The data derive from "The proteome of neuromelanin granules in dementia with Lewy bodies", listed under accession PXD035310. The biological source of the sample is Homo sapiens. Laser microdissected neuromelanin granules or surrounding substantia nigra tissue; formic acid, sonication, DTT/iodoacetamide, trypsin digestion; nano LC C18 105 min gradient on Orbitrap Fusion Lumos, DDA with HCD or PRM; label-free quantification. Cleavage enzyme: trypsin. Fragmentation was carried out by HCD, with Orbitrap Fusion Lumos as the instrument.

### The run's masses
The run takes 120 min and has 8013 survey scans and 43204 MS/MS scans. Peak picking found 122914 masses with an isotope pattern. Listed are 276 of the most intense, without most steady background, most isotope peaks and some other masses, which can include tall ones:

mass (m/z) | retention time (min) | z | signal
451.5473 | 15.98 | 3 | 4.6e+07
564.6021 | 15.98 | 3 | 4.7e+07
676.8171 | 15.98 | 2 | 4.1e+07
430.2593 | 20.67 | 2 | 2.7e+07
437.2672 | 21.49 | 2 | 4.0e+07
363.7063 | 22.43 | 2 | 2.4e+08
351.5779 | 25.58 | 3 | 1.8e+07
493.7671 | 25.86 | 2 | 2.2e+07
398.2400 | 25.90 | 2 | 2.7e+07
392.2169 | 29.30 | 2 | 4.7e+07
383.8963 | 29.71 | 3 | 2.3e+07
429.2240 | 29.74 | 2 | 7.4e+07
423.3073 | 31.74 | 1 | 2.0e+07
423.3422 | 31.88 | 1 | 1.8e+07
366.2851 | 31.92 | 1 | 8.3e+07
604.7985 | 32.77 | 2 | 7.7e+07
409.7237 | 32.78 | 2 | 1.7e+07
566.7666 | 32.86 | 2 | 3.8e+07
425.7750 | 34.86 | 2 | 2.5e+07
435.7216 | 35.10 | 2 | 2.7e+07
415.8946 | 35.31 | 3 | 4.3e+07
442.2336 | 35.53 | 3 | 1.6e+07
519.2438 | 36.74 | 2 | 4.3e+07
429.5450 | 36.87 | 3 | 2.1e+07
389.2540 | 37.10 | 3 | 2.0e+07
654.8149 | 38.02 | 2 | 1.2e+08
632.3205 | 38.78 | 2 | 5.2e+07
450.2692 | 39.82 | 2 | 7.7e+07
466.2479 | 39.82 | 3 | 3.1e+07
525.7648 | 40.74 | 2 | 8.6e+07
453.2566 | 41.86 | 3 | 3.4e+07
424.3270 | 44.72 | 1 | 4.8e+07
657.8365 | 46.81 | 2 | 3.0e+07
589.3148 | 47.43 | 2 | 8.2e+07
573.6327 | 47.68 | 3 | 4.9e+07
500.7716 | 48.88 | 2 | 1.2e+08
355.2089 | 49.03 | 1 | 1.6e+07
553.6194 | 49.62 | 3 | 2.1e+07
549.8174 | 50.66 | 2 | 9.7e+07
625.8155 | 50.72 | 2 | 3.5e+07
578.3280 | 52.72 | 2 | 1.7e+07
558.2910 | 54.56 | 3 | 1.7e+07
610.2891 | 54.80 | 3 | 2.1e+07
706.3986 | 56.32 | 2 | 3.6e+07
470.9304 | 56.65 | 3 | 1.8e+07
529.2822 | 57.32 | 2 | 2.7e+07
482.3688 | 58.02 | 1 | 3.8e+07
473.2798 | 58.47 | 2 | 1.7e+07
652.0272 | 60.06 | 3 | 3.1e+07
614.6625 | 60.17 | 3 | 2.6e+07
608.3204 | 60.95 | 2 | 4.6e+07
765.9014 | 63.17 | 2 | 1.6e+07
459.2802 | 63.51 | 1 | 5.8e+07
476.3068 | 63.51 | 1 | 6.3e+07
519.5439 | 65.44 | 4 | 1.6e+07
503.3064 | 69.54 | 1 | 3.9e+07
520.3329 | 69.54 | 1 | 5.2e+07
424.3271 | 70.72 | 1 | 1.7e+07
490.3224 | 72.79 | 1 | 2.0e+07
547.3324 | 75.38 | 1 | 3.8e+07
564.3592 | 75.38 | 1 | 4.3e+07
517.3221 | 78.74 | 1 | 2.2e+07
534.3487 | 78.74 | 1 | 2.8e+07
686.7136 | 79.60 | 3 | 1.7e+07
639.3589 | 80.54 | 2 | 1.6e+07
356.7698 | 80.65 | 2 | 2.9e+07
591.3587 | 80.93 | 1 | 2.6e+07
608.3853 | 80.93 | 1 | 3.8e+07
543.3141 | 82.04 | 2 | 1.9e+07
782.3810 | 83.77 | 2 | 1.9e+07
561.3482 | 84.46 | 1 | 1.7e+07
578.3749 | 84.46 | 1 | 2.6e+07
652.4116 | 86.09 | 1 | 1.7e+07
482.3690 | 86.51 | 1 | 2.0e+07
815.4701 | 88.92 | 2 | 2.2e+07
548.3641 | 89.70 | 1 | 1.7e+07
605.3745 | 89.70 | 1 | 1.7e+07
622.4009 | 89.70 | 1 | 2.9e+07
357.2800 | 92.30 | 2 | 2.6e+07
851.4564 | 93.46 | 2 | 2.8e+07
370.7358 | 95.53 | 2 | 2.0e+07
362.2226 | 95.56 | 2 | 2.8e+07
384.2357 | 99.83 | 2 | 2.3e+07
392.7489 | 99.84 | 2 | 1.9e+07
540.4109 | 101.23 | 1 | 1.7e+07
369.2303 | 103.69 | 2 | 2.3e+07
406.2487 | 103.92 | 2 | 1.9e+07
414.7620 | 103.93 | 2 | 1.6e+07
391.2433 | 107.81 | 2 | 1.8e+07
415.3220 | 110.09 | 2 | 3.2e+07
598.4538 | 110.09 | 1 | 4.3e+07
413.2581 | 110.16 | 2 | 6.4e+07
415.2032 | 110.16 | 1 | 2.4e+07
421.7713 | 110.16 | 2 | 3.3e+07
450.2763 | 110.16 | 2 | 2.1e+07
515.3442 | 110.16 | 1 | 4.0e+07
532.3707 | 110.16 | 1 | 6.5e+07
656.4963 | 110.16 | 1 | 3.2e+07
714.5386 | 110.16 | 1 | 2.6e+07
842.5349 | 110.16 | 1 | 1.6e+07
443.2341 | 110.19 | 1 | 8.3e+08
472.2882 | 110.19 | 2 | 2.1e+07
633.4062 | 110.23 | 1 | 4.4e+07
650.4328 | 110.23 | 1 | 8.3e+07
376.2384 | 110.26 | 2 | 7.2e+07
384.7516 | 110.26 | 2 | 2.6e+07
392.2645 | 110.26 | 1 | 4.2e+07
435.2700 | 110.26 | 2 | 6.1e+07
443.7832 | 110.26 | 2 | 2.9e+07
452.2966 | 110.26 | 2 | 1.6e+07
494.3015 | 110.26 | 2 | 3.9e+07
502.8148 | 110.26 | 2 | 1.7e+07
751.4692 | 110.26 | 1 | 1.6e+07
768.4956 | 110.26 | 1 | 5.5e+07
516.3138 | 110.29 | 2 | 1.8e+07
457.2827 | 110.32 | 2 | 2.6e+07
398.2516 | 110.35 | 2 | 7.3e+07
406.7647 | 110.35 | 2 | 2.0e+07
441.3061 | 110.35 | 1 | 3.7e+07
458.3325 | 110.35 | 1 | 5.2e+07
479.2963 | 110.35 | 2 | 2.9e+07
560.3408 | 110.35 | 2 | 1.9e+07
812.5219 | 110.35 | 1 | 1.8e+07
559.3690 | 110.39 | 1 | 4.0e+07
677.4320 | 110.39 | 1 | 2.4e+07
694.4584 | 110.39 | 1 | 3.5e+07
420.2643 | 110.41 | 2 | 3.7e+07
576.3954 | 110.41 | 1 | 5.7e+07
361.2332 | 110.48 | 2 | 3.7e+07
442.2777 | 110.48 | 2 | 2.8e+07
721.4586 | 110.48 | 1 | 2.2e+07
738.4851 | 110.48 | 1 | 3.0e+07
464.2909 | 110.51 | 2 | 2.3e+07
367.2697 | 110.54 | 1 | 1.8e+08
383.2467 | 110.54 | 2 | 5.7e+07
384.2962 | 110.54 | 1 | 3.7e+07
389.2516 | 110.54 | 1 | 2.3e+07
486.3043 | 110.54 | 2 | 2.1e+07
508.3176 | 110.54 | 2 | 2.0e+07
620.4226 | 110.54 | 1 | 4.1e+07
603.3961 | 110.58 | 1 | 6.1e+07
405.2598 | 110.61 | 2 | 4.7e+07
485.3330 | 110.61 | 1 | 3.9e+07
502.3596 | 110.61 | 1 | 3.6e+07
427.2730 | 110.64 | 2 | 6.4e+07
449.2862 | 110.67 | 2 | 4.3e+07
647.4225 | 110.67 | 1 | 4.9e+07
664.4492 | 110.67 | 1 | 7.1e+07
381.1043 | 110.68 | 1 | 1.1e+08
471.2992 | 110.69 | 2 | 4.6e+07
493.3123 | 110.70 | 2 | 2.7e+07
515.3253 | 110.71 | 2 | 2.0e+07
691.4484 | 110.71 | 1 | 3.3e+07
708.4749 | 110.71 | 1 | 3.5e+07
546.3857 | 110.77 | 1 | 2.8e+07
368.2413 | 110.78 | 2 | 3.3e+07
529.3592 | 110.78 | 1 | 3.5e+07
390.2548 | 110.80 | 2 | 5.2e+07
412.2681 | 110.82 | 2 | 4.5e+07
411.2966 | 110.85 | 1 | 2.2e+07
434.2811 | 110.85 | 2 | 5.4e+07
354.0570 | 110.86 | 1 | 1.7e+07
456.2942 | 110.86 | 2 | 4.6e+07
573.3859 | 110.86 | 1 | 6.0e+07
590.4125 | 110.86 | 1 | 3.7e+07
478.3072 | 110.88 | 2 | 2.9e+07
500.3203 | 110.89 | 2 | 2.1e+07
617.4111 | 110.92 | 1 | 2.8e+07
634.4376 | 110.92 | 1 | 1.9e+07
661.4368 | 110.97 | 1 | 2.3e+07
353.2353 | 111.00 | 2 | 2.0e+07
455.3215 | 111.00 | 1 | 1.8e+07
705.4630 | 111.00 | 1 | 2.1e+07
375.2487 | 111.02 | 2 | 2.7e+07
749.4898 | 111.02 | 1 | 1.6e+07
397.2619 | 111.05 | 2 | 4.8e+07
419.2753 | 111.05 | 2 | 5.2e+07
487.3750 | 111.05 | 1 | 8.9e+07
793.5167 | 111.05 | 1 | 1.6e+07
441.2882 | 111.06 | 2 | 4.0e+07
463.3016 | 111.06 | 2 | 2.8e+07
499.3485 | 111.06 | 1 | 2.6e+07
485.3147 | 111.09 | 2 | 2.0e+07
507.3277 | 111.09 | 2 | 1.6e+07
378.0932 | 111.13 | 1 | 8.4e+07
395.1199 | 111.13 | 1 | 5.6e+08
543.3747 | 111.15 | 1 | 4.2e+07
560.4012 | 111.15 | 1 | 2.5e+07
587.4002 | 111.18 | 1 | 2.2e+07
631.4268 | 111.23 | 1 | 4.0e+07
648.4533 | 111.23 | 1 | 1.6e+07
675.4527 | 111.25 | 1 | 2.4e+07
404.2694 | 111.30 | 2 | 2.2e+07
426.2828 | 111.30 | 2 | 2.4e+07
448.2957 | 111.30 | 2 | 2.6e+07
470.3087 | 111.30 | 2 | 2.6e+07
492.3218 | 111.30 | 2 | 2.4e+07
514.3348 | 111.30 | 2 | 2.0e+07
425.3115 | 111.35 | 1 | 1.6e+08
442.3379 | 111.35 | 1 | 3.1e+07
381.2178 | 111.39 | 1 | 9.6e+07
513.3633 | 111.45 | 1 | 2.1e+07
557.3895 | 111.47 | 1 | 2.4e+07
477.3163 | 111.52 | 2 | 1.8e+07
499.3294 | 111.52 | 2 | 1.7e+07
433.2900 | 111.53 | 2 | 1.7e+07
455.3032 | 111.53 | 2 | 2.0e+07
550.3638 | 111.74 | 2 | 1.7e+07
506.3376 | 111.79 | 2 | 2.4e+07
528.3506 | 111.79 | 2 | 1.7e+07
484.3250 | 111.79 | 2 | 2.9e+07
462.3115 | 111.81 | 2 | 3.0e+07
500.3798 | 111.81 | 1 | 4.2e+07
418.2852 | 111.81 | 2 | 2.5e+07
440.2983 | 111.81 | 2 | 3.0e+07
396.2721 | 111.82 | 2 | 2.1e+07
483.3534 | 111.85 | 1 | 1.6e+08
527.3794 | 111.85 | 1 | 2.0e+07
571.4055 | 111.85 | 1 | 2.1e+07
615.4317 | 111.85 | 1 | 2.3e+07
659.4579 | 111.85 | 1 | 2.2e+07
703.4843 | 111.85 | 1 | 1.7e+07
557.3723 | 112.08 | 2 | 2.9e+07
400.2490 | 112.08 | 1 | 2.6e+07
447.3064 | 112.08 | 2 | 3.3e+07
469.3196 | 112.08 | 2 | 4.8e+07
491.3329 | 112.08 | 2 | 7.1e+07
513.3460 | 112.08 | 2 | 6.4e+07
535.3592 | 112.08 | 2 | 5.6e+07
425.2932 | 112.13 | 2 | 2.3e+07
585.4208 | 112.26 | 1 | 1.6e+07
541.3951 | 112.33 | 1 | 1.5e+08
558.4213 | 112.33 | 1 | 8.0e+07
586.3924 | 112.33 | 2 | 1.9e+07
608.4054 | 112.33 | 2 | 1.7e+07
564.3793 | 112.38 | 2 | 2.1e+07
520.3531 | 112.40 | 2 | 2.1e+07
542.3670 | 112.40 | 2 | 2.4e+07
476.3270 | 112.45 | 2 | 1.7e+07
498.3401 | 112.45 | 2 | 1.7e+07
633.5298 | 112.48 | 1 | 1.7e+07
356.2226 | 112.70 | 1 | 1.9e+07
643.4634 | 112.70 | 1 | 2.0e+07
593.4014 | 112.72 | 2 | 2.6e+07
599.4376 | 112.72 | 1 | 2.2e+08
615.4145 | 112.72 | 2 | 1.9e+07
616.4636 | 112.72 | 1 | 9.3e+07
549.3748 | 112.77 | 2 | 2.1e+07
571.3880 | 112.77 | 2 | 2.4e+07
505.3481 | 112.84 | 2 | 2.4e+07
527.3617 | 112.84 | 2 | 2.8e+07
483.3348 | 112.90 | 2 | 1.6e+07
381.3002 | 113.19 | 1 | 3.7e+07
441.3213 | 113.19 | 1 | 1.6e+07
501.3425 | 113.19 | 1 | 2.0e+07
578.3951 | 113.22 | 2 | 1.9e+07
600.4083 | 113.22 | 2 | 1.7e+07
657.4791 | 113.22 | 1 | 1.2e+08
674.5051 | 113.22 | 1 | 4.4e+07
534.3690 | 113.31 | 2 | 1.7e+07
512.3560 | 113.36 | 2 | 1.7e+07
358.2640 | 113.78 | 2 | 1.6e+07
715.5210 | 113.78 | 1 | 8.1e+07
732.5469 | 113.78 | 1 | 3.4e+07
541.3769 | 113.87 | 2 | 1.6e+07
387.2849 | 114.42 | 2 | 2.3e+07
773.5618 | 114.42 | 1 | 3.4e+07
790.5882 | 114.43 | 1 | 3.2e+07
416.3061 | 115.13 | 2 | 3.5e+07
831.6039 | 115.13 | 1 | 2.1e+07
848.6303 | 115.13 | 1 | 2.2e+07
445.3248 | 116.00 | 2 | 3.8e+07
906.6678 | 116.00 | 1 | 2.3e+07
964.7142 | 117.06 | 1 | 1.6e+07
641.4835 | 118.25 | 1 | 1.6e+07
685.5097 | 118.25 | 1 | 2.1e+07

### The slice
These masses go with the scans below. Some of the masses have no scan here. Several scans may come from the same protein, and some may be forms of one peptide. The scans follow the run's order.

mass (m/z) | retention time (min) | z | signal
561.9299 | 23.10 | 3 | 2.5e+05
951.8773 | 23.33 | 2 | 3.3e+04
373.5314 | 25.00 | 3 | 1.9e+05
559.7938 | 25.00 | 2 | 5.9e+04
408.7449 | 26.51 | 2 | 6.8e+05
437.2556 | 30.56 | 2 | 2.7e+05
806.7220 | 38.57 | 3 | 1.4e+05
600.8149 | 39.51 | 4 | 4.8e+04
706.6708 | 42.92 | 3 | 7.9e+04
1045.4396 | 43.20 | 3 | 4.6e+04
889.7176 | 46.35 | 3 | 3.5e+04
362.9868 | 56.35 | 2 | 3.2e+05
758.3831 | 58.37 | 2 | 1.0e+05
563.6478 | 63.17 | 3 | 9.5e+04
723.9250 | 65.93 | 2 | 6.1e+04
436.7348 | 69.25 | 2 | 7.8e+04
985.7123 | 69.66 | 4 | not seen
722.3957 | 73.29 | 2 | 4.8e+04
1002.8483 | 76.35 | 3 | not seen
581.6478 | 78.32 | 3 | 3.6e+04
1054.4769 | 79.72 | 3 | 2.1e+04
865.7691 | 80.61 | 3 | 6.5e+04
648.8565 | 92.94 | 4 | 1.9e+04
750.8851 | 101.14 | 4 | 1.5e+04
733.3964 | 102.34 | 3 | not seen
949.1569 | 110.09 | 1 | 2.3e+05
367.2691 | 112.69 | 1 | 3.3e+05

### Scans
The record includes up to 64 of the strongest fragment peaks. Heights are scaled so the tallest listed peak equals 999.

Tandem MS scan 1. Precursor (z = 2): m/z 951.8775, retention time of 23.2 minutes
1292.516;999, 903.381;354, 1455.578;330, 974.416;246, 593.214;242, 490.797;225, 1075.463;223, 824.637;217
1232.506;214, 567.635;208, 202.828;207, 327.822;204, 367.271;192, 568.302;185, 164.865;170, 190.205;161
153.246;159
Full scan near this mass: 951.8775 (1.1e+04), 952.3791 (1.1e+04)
Possible sequences:
#1 SDSGTYGC[Carbamidomethyl]TATSNM[Oxidation]GSYK (confidence 0.90)
Protein: Cell adhesion molecule 3 (CADM3, Q8N126)
Ions assigned: 593.214 is b6-H2O, 903.381 is y8, 974.416 is y9, 1075.463 is y10, 1292.516 is y12, 1455.578 is y13

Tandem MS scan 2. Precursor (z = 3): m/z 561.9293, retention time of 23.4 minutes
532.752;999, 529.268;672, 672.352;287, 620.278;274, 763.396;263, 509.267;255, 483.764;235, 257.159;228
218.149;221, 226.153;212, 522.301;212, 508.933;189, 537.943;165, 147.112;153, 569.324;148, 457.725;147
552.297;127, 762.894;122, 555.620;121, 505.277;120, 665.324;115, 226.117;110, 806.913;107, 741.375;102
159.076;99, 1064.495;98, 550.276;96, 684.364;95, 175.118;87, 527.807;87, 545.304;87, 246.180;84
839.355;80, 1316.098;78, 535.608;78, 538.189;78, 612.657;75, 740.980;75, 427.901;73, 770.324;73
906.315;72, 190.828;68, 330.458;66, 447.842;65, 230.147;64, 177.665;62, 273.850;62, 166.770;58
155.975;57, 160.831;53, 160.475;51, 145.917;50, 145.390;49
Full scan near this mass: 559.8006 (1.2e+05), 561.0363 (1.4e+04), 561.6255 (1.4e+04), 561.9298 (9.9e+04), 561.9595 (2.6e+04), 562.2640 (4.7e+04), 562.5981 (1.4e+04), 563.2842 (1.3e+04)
Possible sequences: none found

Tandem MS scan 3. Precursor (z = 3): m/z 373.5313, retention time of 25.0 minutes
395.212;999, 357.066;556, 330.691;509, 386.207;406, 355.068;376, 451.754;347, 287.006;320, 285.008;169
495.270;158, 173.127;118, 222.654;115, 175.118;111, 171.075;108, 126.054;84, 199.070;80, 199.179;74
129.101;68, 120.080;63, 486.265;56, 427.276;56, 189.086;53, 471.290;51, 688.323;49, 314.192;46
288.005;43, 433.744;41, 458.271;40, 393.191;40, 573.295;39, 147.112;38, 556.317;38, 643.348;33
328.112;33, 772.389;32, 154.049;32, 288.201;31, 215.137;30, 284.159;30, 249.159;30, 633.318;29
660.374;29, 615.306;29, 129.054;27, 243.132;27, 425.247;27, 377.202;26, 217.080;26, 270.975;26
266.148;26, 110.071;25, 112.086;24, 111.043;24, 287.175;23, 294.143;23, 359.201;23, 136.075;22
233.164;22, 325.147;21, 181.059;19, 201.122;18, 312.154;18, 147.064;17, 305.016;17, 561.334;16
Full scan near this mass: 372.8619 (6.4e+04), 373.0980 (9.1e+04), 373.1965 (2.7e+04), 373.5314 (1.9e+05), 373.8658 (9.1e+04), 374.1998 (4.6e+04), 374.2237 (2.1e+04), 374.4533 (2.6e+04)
Possible sequences:
#1 ESIESEIRR (confidence 0.99)
Protein: Transitional endoplasmic reticulum ATPase (VCP, P55072)
Ions assigned: 112.086 is imm(R-NH3), 173.127 is internal-SI-CO, 175.118 is y1, 189.086 is a2, 199.070 is b2-H2O, 201.122 is internal-SI, 215.137 is internal-IE-CO, 217.080 is b2, 222.654 is y3²⁺, 243.132 is internal-IE, 287.175 is y4²⁺, 312.154 is b3-H2O, 314.192 is y2-NH3, 330.691 is y5²⁺, 386.207 is y6-H2O²⁺, 395.212 is y6²⁺, 427.276 is y3-NH3, 451.754 is y7²⁺, 486.265 is y8-H2O²⁺, 495.270 is y8²⁺, 556.317 is y4-NH3, 643.348 is y5-NH3, 660.374 is y5, 772.389 is y6-NH3

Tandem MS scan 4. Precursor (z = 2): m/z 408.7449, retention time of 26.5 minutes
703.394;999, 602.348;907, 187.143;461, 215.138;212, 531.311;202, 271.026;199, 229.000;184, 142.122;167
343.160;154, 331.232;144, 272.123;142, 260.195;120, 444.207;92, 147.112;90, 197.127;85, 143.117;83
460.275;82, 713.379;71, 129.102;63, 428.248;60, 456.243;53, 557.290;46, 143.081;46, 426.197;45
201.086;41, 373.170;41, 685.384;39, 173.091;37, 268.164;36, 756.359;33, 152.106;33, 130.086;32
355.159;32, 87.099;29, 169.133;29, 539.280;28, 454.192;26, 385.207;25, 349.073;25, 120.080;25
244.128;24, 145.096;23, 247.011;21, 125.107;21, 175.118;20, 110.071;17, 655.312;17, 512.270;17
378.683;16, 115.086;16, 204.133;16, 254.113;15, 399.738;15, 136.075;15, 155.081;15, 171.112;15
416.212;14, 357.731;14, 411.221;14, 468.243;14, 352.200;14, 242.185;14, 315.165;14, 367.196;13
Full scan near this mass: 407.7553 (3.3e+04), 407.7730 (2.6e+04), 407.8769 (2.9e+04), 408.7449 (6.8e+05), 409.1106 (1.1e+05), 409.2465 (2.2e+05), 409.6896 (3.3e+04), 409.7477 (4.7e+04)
Possible sequences:
#1 ITAAEALK (confidence 0.98)
Protein: Calcium/calmodulin-dependent protein kinase type II subunit alpha (CAMK2A, Q9UQM7) (or a close relative)
Ions assigned: 115.086 is internal-AA-CO, 129.102 is y1-H2O, 130.086 is y1-NH3, 143.081 is internal-AA, 145.096 is internal-TA-CO, 147.112 is y1, 155.081 is internal-TA-H2O, 173.091 is internal-TA, 187.143 is a2, 197.127 is b2-H2O, 201.086 is internal-AE, 215.138 is b2, 242.185 is y2-H2O, 244.128 is internal-TAA, 254.113 is internal-AAE-H2O, 260.195 is y2, 268.164 is b3-H2O, 272.123 is internal-AAE, 331.232 is y3, 343.160 is internal-AAEA, 352.200 is y7²⁺, 373.170 is internal-TAAE, 385.207 is internal-AEAL, 399.738 is precursor-H2O²⁺, 460.275 is y4, 468.243 is b5-H2O, 531.311 is y5, 539.280 is b6-H2O, 557.290 is b6, 602.348 is y6, 685.384 is y7-H2O, 703.394 is y7

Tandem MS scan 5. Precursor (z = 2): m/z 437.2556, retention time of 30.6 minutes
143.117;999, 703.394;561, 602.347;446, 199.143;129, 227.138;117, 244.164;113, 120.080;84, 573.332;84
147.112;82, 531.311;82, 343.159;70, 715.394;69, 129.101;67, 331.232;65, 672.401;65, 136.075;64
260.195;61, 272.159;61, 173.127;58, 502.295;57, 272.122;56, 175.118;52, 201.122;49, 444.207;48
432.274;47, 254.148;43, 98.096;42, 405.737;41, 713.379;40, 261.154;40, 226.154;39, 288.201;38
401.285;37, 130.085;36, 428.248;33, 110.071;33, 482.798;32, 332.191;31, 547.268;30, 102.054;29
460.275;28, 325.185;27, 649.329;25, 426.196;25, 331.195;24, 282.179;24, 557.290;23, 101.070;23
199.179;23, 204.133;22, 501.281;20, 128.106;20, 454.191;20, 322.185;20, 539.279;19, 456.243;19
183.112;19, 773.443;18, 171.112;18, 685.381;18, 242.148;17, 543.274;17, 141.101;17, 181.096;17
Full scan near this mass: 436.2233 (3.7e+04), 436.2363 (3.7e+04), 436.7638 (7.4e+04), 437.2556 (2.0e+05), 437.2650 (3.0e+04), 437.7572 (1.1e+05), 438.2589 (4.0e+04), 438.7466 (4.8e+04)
Relative to scan 4, this peptide measures about 57.02 Da heavier. The peaks in common include that scan's y1, y2, y3, y4, y5, y6 and y7. Shifted by that mass: scan 4's b2 to 272.159.
Possible sequences:
#1 [Carbamidomethyl]-ITAAEALK (confidence 0.85)
#2 something unlisted (confidence 0.15)
Protein: Calcium/calmodulin-dependent protein kinase type II subunit alpha (CAMK2A, Q9UQM7) (or a close relative)
Ions assigned: 102.054 is imm(E), 129.101 is y1-H2O, 130.085 is y1-NH3, 143.117 is a1, 147.112 is y1, 171.112 is b1, 244.164 is a2, 254.148 is b2-H2O, 260.195 is y2, 272.122 is internal-AAE, 272.159 is b2, 325.185 is b3-H2O, 331.232 is y3, 343.159 is internal-AAEA, 428.248 is precursor-H2O²⁺, 460.275 is y4, 531.311 is y5, 543.274 is b5, 602.347 is y6, 685.381 is y7-H2O, 703.394 is y7

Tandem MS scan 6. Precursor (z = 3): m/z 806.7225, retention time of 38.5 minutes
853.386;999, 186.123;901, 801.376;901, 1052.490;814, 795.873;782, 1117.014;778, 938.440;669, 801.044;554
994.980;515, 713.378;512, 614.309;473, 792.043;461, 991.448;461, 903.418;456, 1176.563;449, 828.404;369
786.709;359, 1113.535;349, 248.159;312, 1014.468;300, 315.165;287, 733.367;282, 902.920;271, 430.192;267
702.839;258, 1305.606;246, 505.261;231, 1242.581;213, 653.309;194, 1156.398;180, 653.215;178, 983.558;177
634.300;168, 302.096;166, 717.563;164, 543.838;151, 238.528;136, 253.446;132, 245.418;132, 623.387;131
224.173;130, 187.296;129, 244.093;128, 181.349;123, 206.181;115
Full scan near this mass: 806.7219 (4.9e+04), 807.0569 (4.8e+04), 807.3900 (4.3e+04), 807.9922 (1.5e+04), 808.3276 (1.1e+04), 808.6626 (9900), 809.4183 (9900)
Possible sequences:
#1 VDGTGALDVSPHATGHQQEEELK (confidence 0.60)
#2 something unlisted (confidence 0.40)
Protein: Protein BNIP5 (BNIP5, P0C671), if the peptide is right
Ions assigned: 430.192 is b5, 614.309 is b7, 795.873 is y14²⁺, 801.044 is precursor-NH3³⁺, 801.376 is precursor-NH3³⁺ isotope, 828.404 is b9, 902.920 is y16²⁺, 903.418 is y16²⁺ isotope, 994.980 is y18²⁺

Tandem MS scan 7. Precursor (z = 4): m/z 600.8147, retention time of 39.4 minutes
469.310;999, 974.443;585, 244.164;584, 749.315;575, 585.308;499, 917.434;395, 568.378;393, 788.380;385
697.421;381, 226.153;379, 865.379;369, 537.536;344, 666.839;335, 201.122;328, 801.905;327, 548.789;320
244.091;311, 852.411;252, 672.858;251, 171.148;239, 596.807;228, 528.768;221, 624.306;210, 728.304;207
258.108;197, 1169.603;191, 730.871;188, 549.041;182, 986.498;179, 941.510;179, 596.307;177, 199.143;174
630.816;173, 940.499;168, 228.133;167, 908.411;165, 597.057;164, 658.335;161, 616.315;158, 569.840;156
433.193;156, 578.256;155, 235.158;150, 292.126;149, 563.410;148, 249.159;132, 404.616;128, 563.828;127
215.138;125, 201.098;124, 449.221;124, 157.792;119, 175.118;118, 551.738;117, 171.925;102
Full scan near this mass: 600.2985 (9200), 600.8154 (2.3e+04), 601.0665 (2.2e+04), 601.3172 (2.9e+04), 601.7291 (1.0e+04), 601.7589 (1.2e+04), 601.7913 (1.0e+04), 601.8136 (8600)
Possible sequences:
#1 [Carbamidomethyl]-KKNEELEQLYQDQEVPKPK (confidence 0.45)
#2 K[Carbamidomethyl]KNEELEQLYQDQEVPKPK (confidence 0.10)
#3 something unlisted (confidence 0.45)
Protein: Pyridoxine-5'-phosphate oxidase (PNPO, Q9NVS9), if the peptide is right
Ions assigned, assuming the first: 226.153 is y2-H2O, 235.158 is y4²⁺, 244.091 is internal-NE, 244.164 is y2, 258.108 is internal-EQ, 292.126 is internal-YQ, 469.310 is y4, 528.768 is b8²⁺, 568.378 is y5, 585.308 is b9²⁺, 596.307 is precursor-H2O⁴⁺, 616.315 is y10²⁺, 658.335 is y16³⁺, 666.839 is b10²⁺, 672.858 is y11²⁺, 697.421 is y6, 730.871 is b11²⁺, 788.380 is b12²⁺, 852.411 is b13²⁺, 908.411 is b14-NH3²⁺, 940.499 is y8, 941.510 is y8 isotope, 1169.603 is b9

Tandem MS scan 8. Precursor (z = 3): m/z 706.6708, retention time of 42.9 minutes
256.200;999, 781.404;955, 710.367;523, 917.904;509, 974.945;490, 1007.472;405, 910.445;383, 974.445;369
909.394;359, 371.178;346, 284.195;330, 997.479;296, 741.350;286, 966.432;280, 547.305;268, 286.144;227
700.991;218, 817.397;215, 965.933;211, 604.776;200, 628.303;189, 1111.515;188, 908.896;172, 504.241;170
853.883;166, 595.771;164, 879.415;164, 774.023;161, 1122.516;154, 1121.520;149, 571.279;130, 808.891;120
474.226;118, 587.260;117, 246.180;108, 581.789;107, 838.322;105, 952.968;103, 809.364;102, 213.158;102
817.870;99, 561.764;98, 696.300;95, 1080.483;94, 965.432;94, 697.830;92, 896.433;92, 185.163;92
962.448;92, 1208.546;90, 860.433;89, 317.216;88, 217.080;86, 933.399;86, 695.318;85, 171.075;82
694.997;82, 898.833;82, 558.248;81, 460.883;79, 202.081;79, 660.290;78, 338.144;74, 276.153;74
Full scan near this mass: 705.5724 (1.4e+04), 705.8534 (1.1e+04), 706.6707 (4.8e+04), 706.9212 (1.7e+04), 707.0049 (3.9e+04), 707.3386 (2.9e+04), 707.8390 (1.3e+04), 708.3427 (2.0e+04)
Possible sequences:
#1 [Carbamidomethyl]-LLEAHEEQNSEAYTEAVK (confidence 0.55)
#2 something unlisted (confidence 0.45)
Protein: Beta-soluble NSF attachment protein (NAPB, Q9H115), if the peptide is right
Ions assigned: 202.081 is internal-NS, 217.080 is internal-SE, 246.180 is y2, 256.200 is a2, 284.195 is b2, 317.216 is y3, 338.144 is internal-EAH, 504.241 is b8²⁺, 547.305 is y5, 595.771 is b10-H2O²⁺, 604.776 is b10²⁺, 660.290 is b11-H2O²⁺, 696.300 is b12-NH3²⁺, 700.991 is precursor-NH3³⁺, 710.367 is y6, 781.404 is y7, 817.870 is y14²⁺, 879.415 is b7, 908.896 is y16-H2O²⁺, 909.394 is y16-NH3²⁺, 910.445 is y8, 917.904 is y16²⁺, 965.432 is y17-H2O²⁺, 965.933 is y17-NH3²⁺, 966.432 is y17-NH3²⁺ isotope, 974.445 is y17²⁺, 974.945 is y17²⁺ isotope, 997.479 is y9, 1007.472 is b8, 1111.515 is y10, 1121.520 is b9, 1122.516 is b9 isotope, 1208.546 is b10

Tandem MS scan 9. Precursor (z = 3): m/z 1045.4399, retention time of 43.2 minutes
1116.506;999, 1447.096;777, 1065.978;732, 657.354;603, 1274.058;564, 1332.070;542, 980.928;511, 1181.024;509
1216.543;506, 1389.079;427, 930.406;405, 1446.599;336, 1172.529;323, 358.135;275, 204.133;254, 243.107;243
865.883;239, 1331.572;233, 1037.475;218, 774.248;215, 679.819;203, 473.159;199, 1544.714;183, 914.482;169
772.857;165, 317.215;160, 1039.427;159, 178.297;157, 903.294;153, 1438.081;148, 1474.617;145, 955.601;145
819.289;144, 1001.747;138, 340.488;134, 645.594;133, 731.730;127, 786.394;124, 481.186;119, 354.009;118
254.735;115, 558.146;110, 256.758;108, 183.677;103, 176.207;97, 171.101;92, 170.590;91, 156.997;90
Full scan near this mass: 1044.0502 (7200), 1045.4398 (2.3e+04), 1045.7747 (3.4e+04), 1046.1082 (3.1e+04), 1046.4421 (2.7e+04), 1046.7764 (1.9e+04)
Possible sequences:
#1 GGQDDDDAETGLTEGEGEGEEEKEPENLGK (confidence 0.99)
Protein: Synaptotagmin-2 (SYT2, Q8N9I0)
Ions assigned: 204.133 is y2, 243.107 is b3, 317.215 is y3, 358.135 is b4, 473.159 is b5, 657.354 is y6, 679.819 is y12²⁺, 772.857 is y14²⁺, 774.248 is b8, 786.394 is y7, 865.883 is y16²⁺, 903.294 is b9, 914.482 is y8, 930.406 is y17²⁺, 980.928 is y18²⁺, 1037.475 is y19²⁺, 1039.427 is precursor-H2O³⁺, 1065.978 is y20²⁺, 1116.506 is y21²⁺, 1181.024 is y22²⁺, 1216.543 is y23²⁺, 1274.058 is y24²⁺, 1331.572 is y25²⁺, 1332.070 is y25²⁺ isotope, 1389.079 is y26²⁺, 1438.081 is y27-NH3²⁺, 1446.599 is y27²⁺, 1447.096 is y27²⁺ isotope, 1544.714 is y14

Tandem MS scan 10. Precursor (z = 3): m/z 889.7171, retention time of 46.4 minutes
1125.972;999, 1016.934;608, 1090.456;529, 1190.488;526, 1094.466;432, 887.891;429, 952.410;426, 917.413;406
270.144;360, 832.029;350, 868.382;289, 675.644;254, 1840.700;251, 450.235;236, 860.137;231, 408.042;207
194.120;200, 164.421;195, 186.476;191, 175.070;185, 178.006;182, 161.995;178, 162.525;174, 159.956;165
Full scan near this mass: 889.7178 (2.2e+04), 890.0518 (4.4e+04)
Possible sequences:
#1 SSIEAM[Oxidation]EESDRPC[Carbamidomethyl]EISEIDDNPK (confidence 0.90)
Protein: Opalin (OPALIN, Q96PE5)
Ions assigned: 175.070 is b2, 270.144 is b3-H2O, 868.382 is precursor-CH4SO³⁺, 887.891 is y15²⁺, 917.413 is y8, 952.410 is y16²⁺, 1016.934 is y17²⁺, 1090.456 is y18²⁺, 1125.972 is y19²⁺, 1190.488 is y20²⁺

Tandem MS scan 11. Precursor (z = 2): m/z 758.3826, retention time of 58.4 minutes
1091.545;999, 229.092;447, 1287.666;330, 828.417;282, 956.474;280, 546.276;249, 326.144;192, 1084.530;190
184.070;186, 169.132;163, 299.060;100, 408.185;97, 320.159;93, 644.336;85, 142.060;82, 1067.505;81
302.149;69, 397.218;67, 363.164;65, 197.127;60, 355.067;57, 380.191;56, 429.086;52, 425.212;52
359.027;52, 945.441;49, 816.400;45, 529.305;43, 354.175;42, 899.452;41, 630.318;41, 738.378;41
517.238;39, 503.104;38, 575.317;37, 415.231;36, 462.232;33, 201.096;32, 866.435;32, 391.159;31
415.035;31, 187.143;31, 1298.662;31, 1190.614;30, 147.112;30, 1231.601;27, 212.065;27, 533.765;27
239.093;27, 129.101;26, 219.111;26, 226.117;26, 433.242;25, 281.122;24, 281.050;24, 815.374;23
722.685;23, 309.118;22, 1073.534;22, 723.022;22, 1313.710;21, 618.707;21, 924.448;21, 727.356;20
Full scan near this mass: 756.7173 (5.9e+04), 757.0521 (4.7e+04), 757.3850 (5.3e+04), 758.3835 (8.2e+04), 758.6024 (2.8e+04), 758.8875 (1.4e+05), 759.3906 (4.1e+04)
Possible sequences:
#1 [Carbamidomethyl]-GNPVPQQYLWEK (confidence 0.65)
#2 something unlisted (confidence 0.35)
Protein: Cell adhesion molecule 3 (CADM3, Q8N126), if the peptide is right
Ions assigned: 129.101 is y1-H2O, 147.112 is y1, 169.132 is internal-PV-CO, 197.127 is internal-PV, 201.096 is a2, 212.065 is b2-NH3, 226.117 is internal-PQ, 229.092 is b2, 309.118 is b3-NH3, 326.144 is b3, 354.175 is internal-PQQ, 397.218 is a4, 408.185 is b4-NH3, 425.212 is b4, 462.232 is y3, 517.238 is internal-PQQY, 546.276 is y8²⁺, 575.317 is y4, 630.318 is internal-PQQYL, 644.336 is y10²⁺, 738.378 is y5, 816.400 is internal-PQQYLW, 866.435 is y6, 1073.534 is y8-H2O, 1091.545 is y8, 1190.614 is y9, 1287.666 is y10

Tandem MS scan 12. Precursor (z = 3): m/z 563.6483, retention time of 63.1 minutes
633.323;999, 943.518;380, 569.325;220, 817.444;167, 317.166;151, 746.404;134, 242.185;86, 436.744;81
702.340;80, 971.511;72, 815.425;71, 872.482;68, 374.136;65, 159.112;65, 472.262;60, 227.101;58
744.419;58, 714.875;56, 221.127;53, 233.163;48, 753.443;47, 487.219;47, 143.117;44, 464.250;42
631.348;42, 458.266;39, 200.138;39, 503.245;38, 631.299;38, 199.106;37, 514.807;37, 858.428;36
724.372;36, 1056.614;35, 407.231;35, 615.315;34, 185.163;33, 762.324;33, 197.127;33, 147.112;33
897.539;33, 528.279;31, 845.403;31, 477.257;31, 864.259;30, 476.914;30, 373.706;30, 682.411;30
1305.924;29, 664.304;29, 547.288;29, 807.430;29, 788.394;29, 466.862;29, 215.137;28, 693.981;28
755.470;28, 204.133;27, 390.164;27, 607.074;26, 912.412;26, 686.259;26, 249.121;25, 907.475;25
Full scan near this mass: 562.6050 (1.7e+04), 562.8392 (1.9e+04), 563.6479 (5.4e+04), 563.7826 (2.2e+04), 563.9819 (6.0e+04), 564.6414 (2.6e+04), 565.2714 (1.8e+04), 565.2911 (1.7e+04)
Possible sequences:
#1 LKPEYLQALPEM[Oxidation]LK (confidence 0.99)
Protein: Glutathione S-transferase Mu 2 (GSTM2, P28161)
Ions assigned: 147.112 is y1, 199.106 is internal-PE-CO, 227.101 is internal-PE, 242.185 is b2, 317.166 is y5²⁺, 373.706 is y6²⁺, 374.136 is internal-PEM[Oxidation], 390.164 is internal-PEY, 407.231 is y3, 436.744 is b7²⁺, 464.250 is y8-H2O²⁺, 472.262 is b8²⁺, 487.219 is internal-LPEM[Oxidation], 503.245 is internal-PEYL, 569.325 is y5-CH4SO, 615.315 is y5-H2O, 633.323 is y5, 682.411 is y6-CH4SO, 702.340 is internal-PEYLQA, 724.372 is y12²⁺, 744.419 is b6, 746.404 is y6, 753.443 is y7-CH4SO, 817.444 is y7, 872.482 is b7, 943.518 is b8

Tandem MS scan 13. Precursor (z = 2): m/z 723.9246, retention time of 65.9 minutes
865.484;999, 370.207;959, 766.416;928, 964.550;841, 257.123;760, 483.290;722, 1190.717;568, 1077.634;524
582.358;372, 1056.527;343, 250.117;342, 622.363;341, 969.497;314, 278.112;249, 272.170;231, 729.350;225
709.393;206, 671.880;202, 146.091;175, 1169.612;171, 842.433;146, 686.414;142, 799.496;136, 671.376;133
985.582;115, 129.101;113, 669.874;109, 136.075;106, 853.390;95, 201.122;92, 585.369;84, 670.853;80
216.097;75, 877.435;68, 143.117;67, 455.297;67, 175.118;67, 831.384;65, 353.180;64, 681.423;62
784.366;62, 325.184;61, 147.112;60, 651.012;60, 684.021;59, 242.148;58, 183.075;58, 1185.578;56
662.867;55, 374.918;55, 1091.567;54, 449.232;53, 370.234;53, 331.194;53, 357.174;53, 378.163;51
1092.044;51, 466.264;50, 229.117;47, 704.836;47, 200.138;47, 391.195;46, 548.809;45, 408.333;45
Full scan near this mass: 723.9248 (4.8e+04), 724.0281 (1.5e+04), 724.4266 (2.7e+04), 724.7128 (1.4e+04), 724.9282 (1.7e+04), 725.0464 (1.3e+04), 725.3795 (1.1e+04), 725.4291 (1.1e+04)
Possible sequences:
#1 [Carbamidomethyl]-AQLLVVGSPGPVPR (confidence 0.70)
#2 something unlisted (confidence 0.30)
Protein: Neural cell adhesion molecule L1 (L1CAM, P32004), if the peptide is right
Ions assigned: 175.118 is y1, 242.148 is internal-QL, 257.123 is b2, 272.170 is y2, 353.180 is b3-NH3, 370.207 is b3, 455.297 is a4, 466.264 is b4-NH3, 483.290 is b4, 582.358 is b5, 622.363 is y6, 681.423 is b6, 709.393 is y7, 766.416 is y8, 865.484 is y9, 964.550 is y10, 1077.634 is y11, 1190.717 is y12

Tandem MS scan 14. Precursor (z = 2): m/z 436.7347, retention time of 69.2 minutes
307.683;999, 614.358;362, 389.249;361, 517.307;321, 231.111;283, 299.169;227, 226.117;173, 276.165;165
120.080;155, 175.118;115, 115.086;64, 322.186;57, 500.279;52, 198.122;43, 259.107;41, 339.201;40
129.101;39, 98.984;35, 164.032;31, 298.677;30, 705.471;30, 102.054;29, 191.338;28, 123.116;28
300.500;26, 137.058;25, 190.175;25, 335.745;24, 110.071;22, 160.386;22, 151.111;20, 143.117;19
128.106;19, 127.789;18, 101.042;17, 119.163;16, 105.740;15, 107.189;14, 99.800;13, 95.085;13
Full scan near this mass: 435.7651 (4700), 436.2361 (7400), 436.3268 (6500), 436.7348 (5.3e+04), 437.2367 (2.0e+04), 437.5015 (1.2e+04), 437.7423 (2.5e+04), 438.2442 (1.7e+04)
Possible sequences:
#1 [Gln->pyro-Glu]-QFPQLTR (confidence 0.99)
Protein: NADH dehydrogenase [ubiquinone] 1 beta subcomplex subunit 2, mitochondrial (NDUFB2, O95178)
Ions assigned: 120.080 is imm(F), 175.118 is y1, 198.122 is internal-PQ-CO, 226.117 is internal-PQ, 231.111 is a2, 259.107 is b2, 276.165 is y2, 298.677 is y5-H2O²⁺, 299.169 is y5-NH3²⁺, 307.683 is y5²⁺, 339.201 is internal-PQL, 389.249 is y3, 500.279 is y4-NH3, 517.307 is y4, 614.358 is y5

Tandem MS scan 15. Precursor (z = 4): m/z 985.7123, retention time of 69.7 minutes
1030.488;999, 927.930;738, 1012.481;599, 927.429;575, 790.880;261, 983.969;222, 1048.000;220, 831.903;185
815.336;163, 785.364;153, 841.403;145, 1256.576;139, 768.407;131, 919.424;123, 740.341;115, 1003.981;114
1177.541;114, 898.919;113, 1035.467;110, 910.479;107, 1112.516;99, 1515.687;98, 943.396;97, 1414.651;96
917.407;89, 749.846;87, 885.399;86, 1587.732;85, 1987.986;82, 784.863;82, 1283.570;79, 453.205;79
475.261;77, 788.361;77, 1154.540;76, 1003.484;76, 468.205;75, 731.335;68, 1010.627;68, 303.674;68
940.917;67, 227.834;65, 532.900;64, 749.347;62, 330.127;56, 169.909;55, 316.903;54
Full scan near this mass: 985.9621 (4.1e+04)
Possible sequences: no reliable match

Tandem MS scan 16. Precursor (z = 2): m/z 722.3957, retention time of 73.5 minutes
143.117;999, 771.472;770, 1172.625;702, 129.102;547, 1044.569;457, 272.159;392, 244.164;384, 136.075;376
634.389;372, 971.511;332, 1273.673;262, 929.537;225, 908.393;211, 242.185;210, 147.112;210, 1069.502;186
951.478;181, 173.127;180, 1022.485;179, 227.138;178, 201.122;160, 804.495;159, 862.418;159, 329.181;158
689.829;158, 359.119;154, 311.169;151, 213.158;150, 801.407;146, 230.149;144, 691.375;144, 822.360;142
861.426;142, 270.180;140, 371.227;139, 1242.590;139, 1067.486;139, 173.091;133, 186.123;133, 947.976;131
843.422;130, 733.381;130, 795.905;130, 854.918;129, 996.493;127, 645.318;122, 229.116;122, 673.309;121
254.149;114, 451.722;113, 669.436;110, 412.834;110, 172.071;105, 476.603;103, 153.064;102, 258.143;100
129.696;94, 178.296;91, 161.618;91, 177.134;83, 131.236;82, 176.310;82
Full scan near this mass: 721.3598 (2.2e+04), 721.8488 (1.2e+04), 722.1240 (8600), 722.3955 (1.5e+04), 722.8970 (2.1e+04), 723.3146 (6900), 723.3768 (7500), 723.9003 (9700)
Possible sequences:
#1 [Carbamidomethyl]-LTGADGTPPGFLLK (confidence 0.75)
#2 something unlisted (confidence 0.25)
Protein: Mitochondrial 2-oxoglutarate/malate carrier protein (SLC25A11, Q02978), if the peptide is right
Ions assigned: 129.102 is y1-H2O, 143.117 is a1, 147.112 is y1, 242.185 is y2-H2O, 244.164 is a2, 254.149 is b2-H2O, 272.159 is b2, 311.169 is b3-H2O, 329.181 is b3, 645.318 is a7, 673.309 is b7, 771.472 is y7, 929.537 is y9, 1044.569 is y10, 1172.625 is y12, 1273.673 is y13

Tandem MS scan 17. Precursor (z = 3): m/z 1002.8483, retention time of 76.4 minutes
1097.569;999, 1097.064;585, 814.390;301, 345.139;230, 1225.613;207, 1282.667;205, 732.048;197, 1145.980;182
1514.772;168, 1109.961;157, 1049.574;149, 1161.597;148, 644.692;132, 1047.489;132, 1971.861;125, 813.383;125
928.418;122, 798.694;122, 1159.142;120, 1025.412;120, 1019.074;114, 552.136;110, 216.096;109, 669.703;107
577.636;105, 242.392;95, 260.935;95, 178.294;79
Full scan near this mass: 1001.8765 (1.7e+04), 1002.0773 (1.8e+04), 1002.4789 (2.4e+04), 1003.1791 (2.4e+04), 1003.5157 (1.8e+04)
Possible sequences:
#1 SQEVLEGAPPTLAQAPIGLSPHPEGGPGSGR (confidence 0.60)
#2 something unlisted (confidence 0.40)
Protein: Ankyrin repeat domain-containing protein 63 (ANKRD63, C9JTQ0), if the peptide is right
Ions assigned: 216.096 is b2, 345.139 is b3, 813.383 is y9, 814.390 is b8, 1047.489 is y11, 1097.064 is y23²⁺, 1097.569 is b22²⁺, 1225.613 is y26²⁺, 1514.772 is y16

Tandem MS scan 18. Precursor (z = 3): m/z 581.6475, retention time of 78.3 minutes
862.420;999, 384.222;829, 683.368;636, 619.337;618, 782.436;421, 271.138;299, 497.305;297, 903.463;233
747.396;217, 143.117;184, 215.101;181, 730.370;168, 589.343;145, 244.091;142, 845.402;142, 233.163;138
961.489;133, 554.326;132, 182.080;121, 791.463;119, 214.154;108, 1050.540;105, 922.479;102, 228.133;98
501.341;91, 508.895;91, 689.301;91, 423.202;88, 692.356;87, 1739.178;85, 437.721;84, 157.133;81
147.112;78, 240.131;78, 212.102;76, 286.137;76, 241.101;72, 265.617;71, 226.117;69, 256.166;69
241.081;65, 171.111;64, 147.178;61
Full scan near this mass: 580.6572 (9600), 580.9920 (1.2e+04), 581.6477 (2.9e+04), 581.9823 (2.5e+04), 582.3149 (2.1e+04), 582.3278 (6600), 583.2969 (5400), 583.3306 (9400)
Possible sequences:
#1 [Carbamidomethyl]-VNIIGEVVDQGSTNLK (confidence 0.75)
#2 something unlisted (confidence 0.25)
Protein: Gamma-adducin (ADD3, Q9UEY8), if the peptide is right
Ions assigned: 143.117 is internal-IG-CO, 147.112 is y1, 171.111 is internal-IG, 215.101 is internal-VD, 228.133 is internal-NI, 244.091 is internal-DQ, 271.138 is b2, 286.137 is internal-GEV, 384.222 is b3, 423.202 is y8-NH3²⁺, 497.305 is b4, 554.326 is b5, 619.337 is y6, 683.368 is b6, 730.370 is y7-NH3, 747.396 is y7, 782.436 is b7, 845.402 is y8-NH3, 862.420 is y8, 961.489 is y9

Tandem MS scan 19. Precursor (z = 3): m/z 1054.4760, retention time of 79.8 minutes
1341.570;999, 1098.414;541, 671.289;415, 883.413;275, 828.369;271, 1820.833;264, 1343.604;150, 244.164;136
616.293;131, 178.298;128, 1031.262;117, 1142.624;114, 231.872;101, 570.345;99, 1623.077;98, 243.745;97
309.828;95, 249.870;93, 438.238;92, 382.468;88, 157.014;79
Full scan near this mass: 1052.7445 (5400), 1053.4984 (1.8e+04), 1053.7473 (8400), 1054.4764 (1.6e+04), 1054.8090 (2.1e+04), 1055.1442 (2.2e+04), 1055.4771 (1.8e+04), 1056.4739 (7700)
Possible sequences:
#1 SKIEDYFPEYANYTVPEDATPDAGEDPK (confidence 0.60)
#2 something unlisted (confidence 0.40)
Protein: Guanine nucleotide-binding protein G(olf) subunit alpha (GNAL, P38405), if the peptide is right
Ions assigned: 244.164 is y2, 616.293 is y6, 671.289 is y13²⁺, 828.369 is y8, 883.413 is b7, 1341.570 is y13, 1343.604 is b11, 1820.833 is b15

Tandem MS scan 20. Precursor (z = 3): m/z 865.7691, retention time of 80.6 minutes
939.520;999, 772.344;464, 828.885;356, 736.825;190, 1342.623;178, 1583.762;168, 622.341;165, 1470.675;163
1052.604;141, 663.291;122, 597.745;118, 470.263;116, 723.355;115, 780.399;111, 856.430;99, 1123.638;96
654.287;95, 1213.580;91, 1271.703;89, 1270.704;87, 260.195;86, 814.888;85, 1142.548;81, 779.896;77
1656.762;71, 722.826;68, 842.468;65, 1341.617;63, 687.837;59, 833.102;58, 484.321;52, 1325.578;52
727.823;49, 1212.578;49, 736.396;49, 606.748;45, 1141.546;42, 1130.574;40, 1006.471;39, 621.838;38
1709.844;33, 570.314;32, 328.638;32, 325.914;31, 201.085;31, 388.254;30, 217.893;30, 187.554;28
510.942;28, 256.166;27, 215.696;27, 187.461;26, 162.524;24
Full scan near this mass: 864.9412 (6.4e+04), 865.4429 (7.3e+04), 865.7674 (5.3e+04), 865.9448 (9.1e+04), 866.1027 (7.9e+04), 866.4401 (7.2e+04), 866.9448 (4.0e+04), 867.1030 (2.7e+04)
Possible sequences:
#1 EALARLRELC[Carbamidomethyl]C[Carbamidomethyl]QWLQPEAHSK (confidence 0.60)
#2 something unlisted (confidence 0.40)
Protein: Zinc finger protein 446 (ZNF446, Q9NWS9), if the peptide is right
Ions assigned: 201.085 is b2, 470.263 is b8²⁺, 772.344 is y12²⁺, 828.885 is y13²⁺, 939.520 is b8, 1052.604 is b9, 1141.546 is y18²⁺, 1656.762 is y13

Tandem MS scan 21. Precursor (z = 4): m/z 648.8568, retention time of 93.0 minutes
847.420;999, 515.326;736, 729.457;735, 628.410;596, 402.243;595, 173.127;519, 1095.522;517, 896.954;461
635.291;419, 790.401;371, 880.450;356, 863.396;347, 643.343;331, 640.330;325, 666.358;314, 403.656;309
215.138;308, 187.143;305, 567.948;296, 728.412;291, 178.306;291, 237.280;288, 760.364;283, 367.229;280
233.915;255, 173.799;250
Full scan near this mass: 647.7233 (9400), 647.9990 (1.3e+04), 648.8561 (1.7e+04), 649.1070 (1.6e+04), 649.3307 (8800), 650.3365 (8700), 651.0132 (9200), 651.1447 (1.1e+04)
Possible sequences:
#1 SGFTPLHIAAHYGNINVATLLLNR (confidence 0.90)
Protein: Ankyrin-3 (ANK3, Q12955)
Ions assigned: 187.143 is internal-TL-CO, 215.138 is internal-TL, 402.243 is y3, 515.326 is y4, 628.410 is y5, 729.457 is y6, 790.401 is b15²⁺, 847.420 is b16²⁺, 896.954 is b17²⁺

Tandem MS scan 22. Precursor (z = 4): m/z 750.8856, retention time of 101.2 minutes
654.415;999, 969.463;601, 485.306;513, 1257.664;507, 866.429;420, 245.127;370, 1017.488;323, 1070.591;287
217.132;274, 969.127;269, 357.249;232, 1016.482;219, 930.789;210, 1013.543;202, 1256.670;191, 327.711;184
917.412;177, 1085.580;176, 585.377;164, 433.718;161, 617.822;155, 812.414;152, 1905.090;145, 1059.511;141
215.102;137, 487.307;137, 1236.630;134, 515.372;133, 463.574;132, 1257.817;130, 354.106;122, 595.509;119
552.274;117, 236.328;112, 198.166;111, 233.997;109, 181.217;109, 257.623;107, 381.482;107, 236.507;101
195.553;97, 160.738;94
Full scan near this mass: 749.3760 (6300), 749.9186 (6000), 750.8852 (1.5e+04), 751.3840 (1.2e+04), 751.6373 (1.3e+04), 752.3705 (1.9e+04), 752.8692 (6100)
Possible sequences:
#1 [Carbamidomethyl]-HKSDVEIPATVTAFSFEDDTVPLSPLK (confidence 0.15)
#2 H[Carbamidomethyl]KSDVEIPATVTAFSFEDDTVPLSPLK (confidence 0.10)
#3 something unlisted (confidence 0.75)
Protein: Gamma-adducin (ADD3, Q9UEY8), if the peptide is right
Ions assigned, assuming the first: 327.711 is y6²⁺, 357.249 is y3, 433.718 is b7²⁺, 617.822 is b11²⁺, 654.415 is y6, 866.429 is b7, 1016.482 is b18²⁺, 1017.488 is b9-NH3

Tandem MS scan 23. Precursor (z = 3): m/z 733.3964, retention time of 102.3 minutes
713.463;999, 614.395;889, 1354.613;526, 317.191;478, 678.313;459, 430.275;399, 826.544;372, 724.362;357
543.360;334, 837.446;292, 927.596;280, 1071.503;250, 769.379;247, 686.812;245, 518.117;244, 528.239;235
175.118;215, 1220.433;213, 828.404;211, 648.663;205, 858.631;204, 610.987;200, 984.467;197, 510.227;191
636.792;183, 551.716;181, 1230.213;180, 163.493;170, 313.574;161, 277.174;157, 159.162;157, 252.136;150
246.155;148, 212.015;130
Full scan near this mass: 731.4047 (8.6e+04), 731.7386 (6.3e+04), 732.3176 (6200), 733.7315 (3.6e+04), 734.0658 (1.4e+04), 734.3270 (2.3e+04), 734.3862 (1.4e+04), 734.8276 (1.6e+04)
Possible sequences:
#1 AGEGGGVIQGSASEATLVALLAAR (confidence 0.99)
Protein: Aromatic-L-amino-acid decarboxylase (DDC, P20711)
Ions assigned: 175.118 is y1, 246.155 is y2, 317.191 is y3, 430.275 is y4, 510.227 is b7-H2O, 528.239 is b7, 543.360 is y5, 614.395 is y6, 713.463 is y7, 769.379 is b9, 826.544 is y8, 927.596 is y9, 984.467 is b12, 1071.503 is b13, 1354.613 is b16-H2O

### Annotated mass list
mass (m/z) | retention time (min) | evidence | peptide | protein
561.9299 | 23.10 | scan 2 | unlabelled | -
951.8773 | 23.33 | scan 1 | SDSGTYGC[Carbamidomethyl]TATSNM[Oxidation]GSYK | CADM3
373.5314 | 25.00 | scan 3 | ESIESEIRR | VCP
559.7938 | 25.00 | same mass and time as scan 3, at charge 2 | ESIESEIRR | VCP
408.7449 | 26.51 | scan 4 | ITAAEALK | CAMK2A (or a close relative)
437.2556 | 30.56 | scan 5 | [Carbamidomethyl]-ITAAEALK | CAMK2A (or a close relative)
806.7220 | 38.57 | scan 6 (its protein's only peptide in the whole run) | VDGTGALDVSPHATGHQQEEELK (uncertain) | BNIP5, if the peptide is right (rests on one peptide)
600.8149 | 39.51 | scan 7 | [Carbamidomethyl]-KKNEELEQLYQDQEVPKPK (only a guess) | PNPO, if the peptide is right
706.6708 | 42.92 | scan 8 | [Carbamidomethyl]-LLEAHEEQNSEAYTEAVK (uncertain) | NAPB, if the peptide is right
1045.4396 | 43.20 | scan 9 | GGQDDDDAETGLTEGEGEGEEEKEPENLGK | SYT2
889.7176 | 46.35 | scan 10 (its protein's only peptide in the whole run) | SSIEAM[Oxidation]EESDRPC[Carbamidomethyl]EISEIDDNPK | OPALIN (rests on one peptide)
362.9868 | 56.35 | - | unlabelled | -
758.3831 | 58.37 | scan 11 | [Carbamidomethyl]-GNPVPQQYLWEK (uncertain) | CADM3, if the peptide is right
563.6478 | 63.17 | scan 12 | LKPEYLQALPEM[Oxidation]LK | GSTM2
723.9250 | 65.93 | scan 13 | [Carbamidomethyl]-AQLLVVGSPGPVPR (uncertain) | L1CAM, if the peptide is right
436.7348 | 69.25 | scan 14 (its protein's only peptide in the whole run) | [Gln->pyro-Glu]-QFPQLTR | NDUFB2 (rests on one peptide)
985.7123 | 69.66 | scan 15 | unlabelled | -
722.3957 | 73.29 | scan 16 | [Carbamidomethyl]-LTGADGTPPGFLLK (uncertain) | SLC25A11, if the peptide is right
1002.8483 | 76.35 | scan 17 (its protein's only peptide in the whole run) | SQEVLEGAPPTLAQAPIGLSPHPEGGPGSGR (uncertain) | ANKRD63, if the peptide is right (rests on one peptide)
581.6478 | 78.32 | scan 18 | [Carbamidomethyl]-VNIIGEVVDQGSTNLK (uncertain) | ADD3, if the peptide is right
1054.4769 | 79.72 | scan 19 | SKIEDYFPEYANYTVPEDATPDAGEDPK (uncertain) | GNAL, if the peptide is right
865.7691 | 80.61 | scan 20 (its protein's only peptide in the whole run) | EALARLRELC[Carbamidomethyl]C[Carbamidomethyl]QWLQPEAHSK (uncertain) | ZNF446, if the peptide is right (rests on one peptide)
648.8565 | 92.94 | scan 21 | SGFTPLHIAAHYGNINVATLLLNR | ANK3
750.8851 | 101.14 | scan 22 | [Carbamidomethyl]-HKSDVEIPATVTAFSFEDDTVPLSPLK (only a guess) | ADD3, if the peptide is right
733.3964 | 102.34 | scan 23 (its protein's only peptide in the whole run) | AGEGGGVIQGSASEATLVALLAAR | DDC (rests on one peptide)
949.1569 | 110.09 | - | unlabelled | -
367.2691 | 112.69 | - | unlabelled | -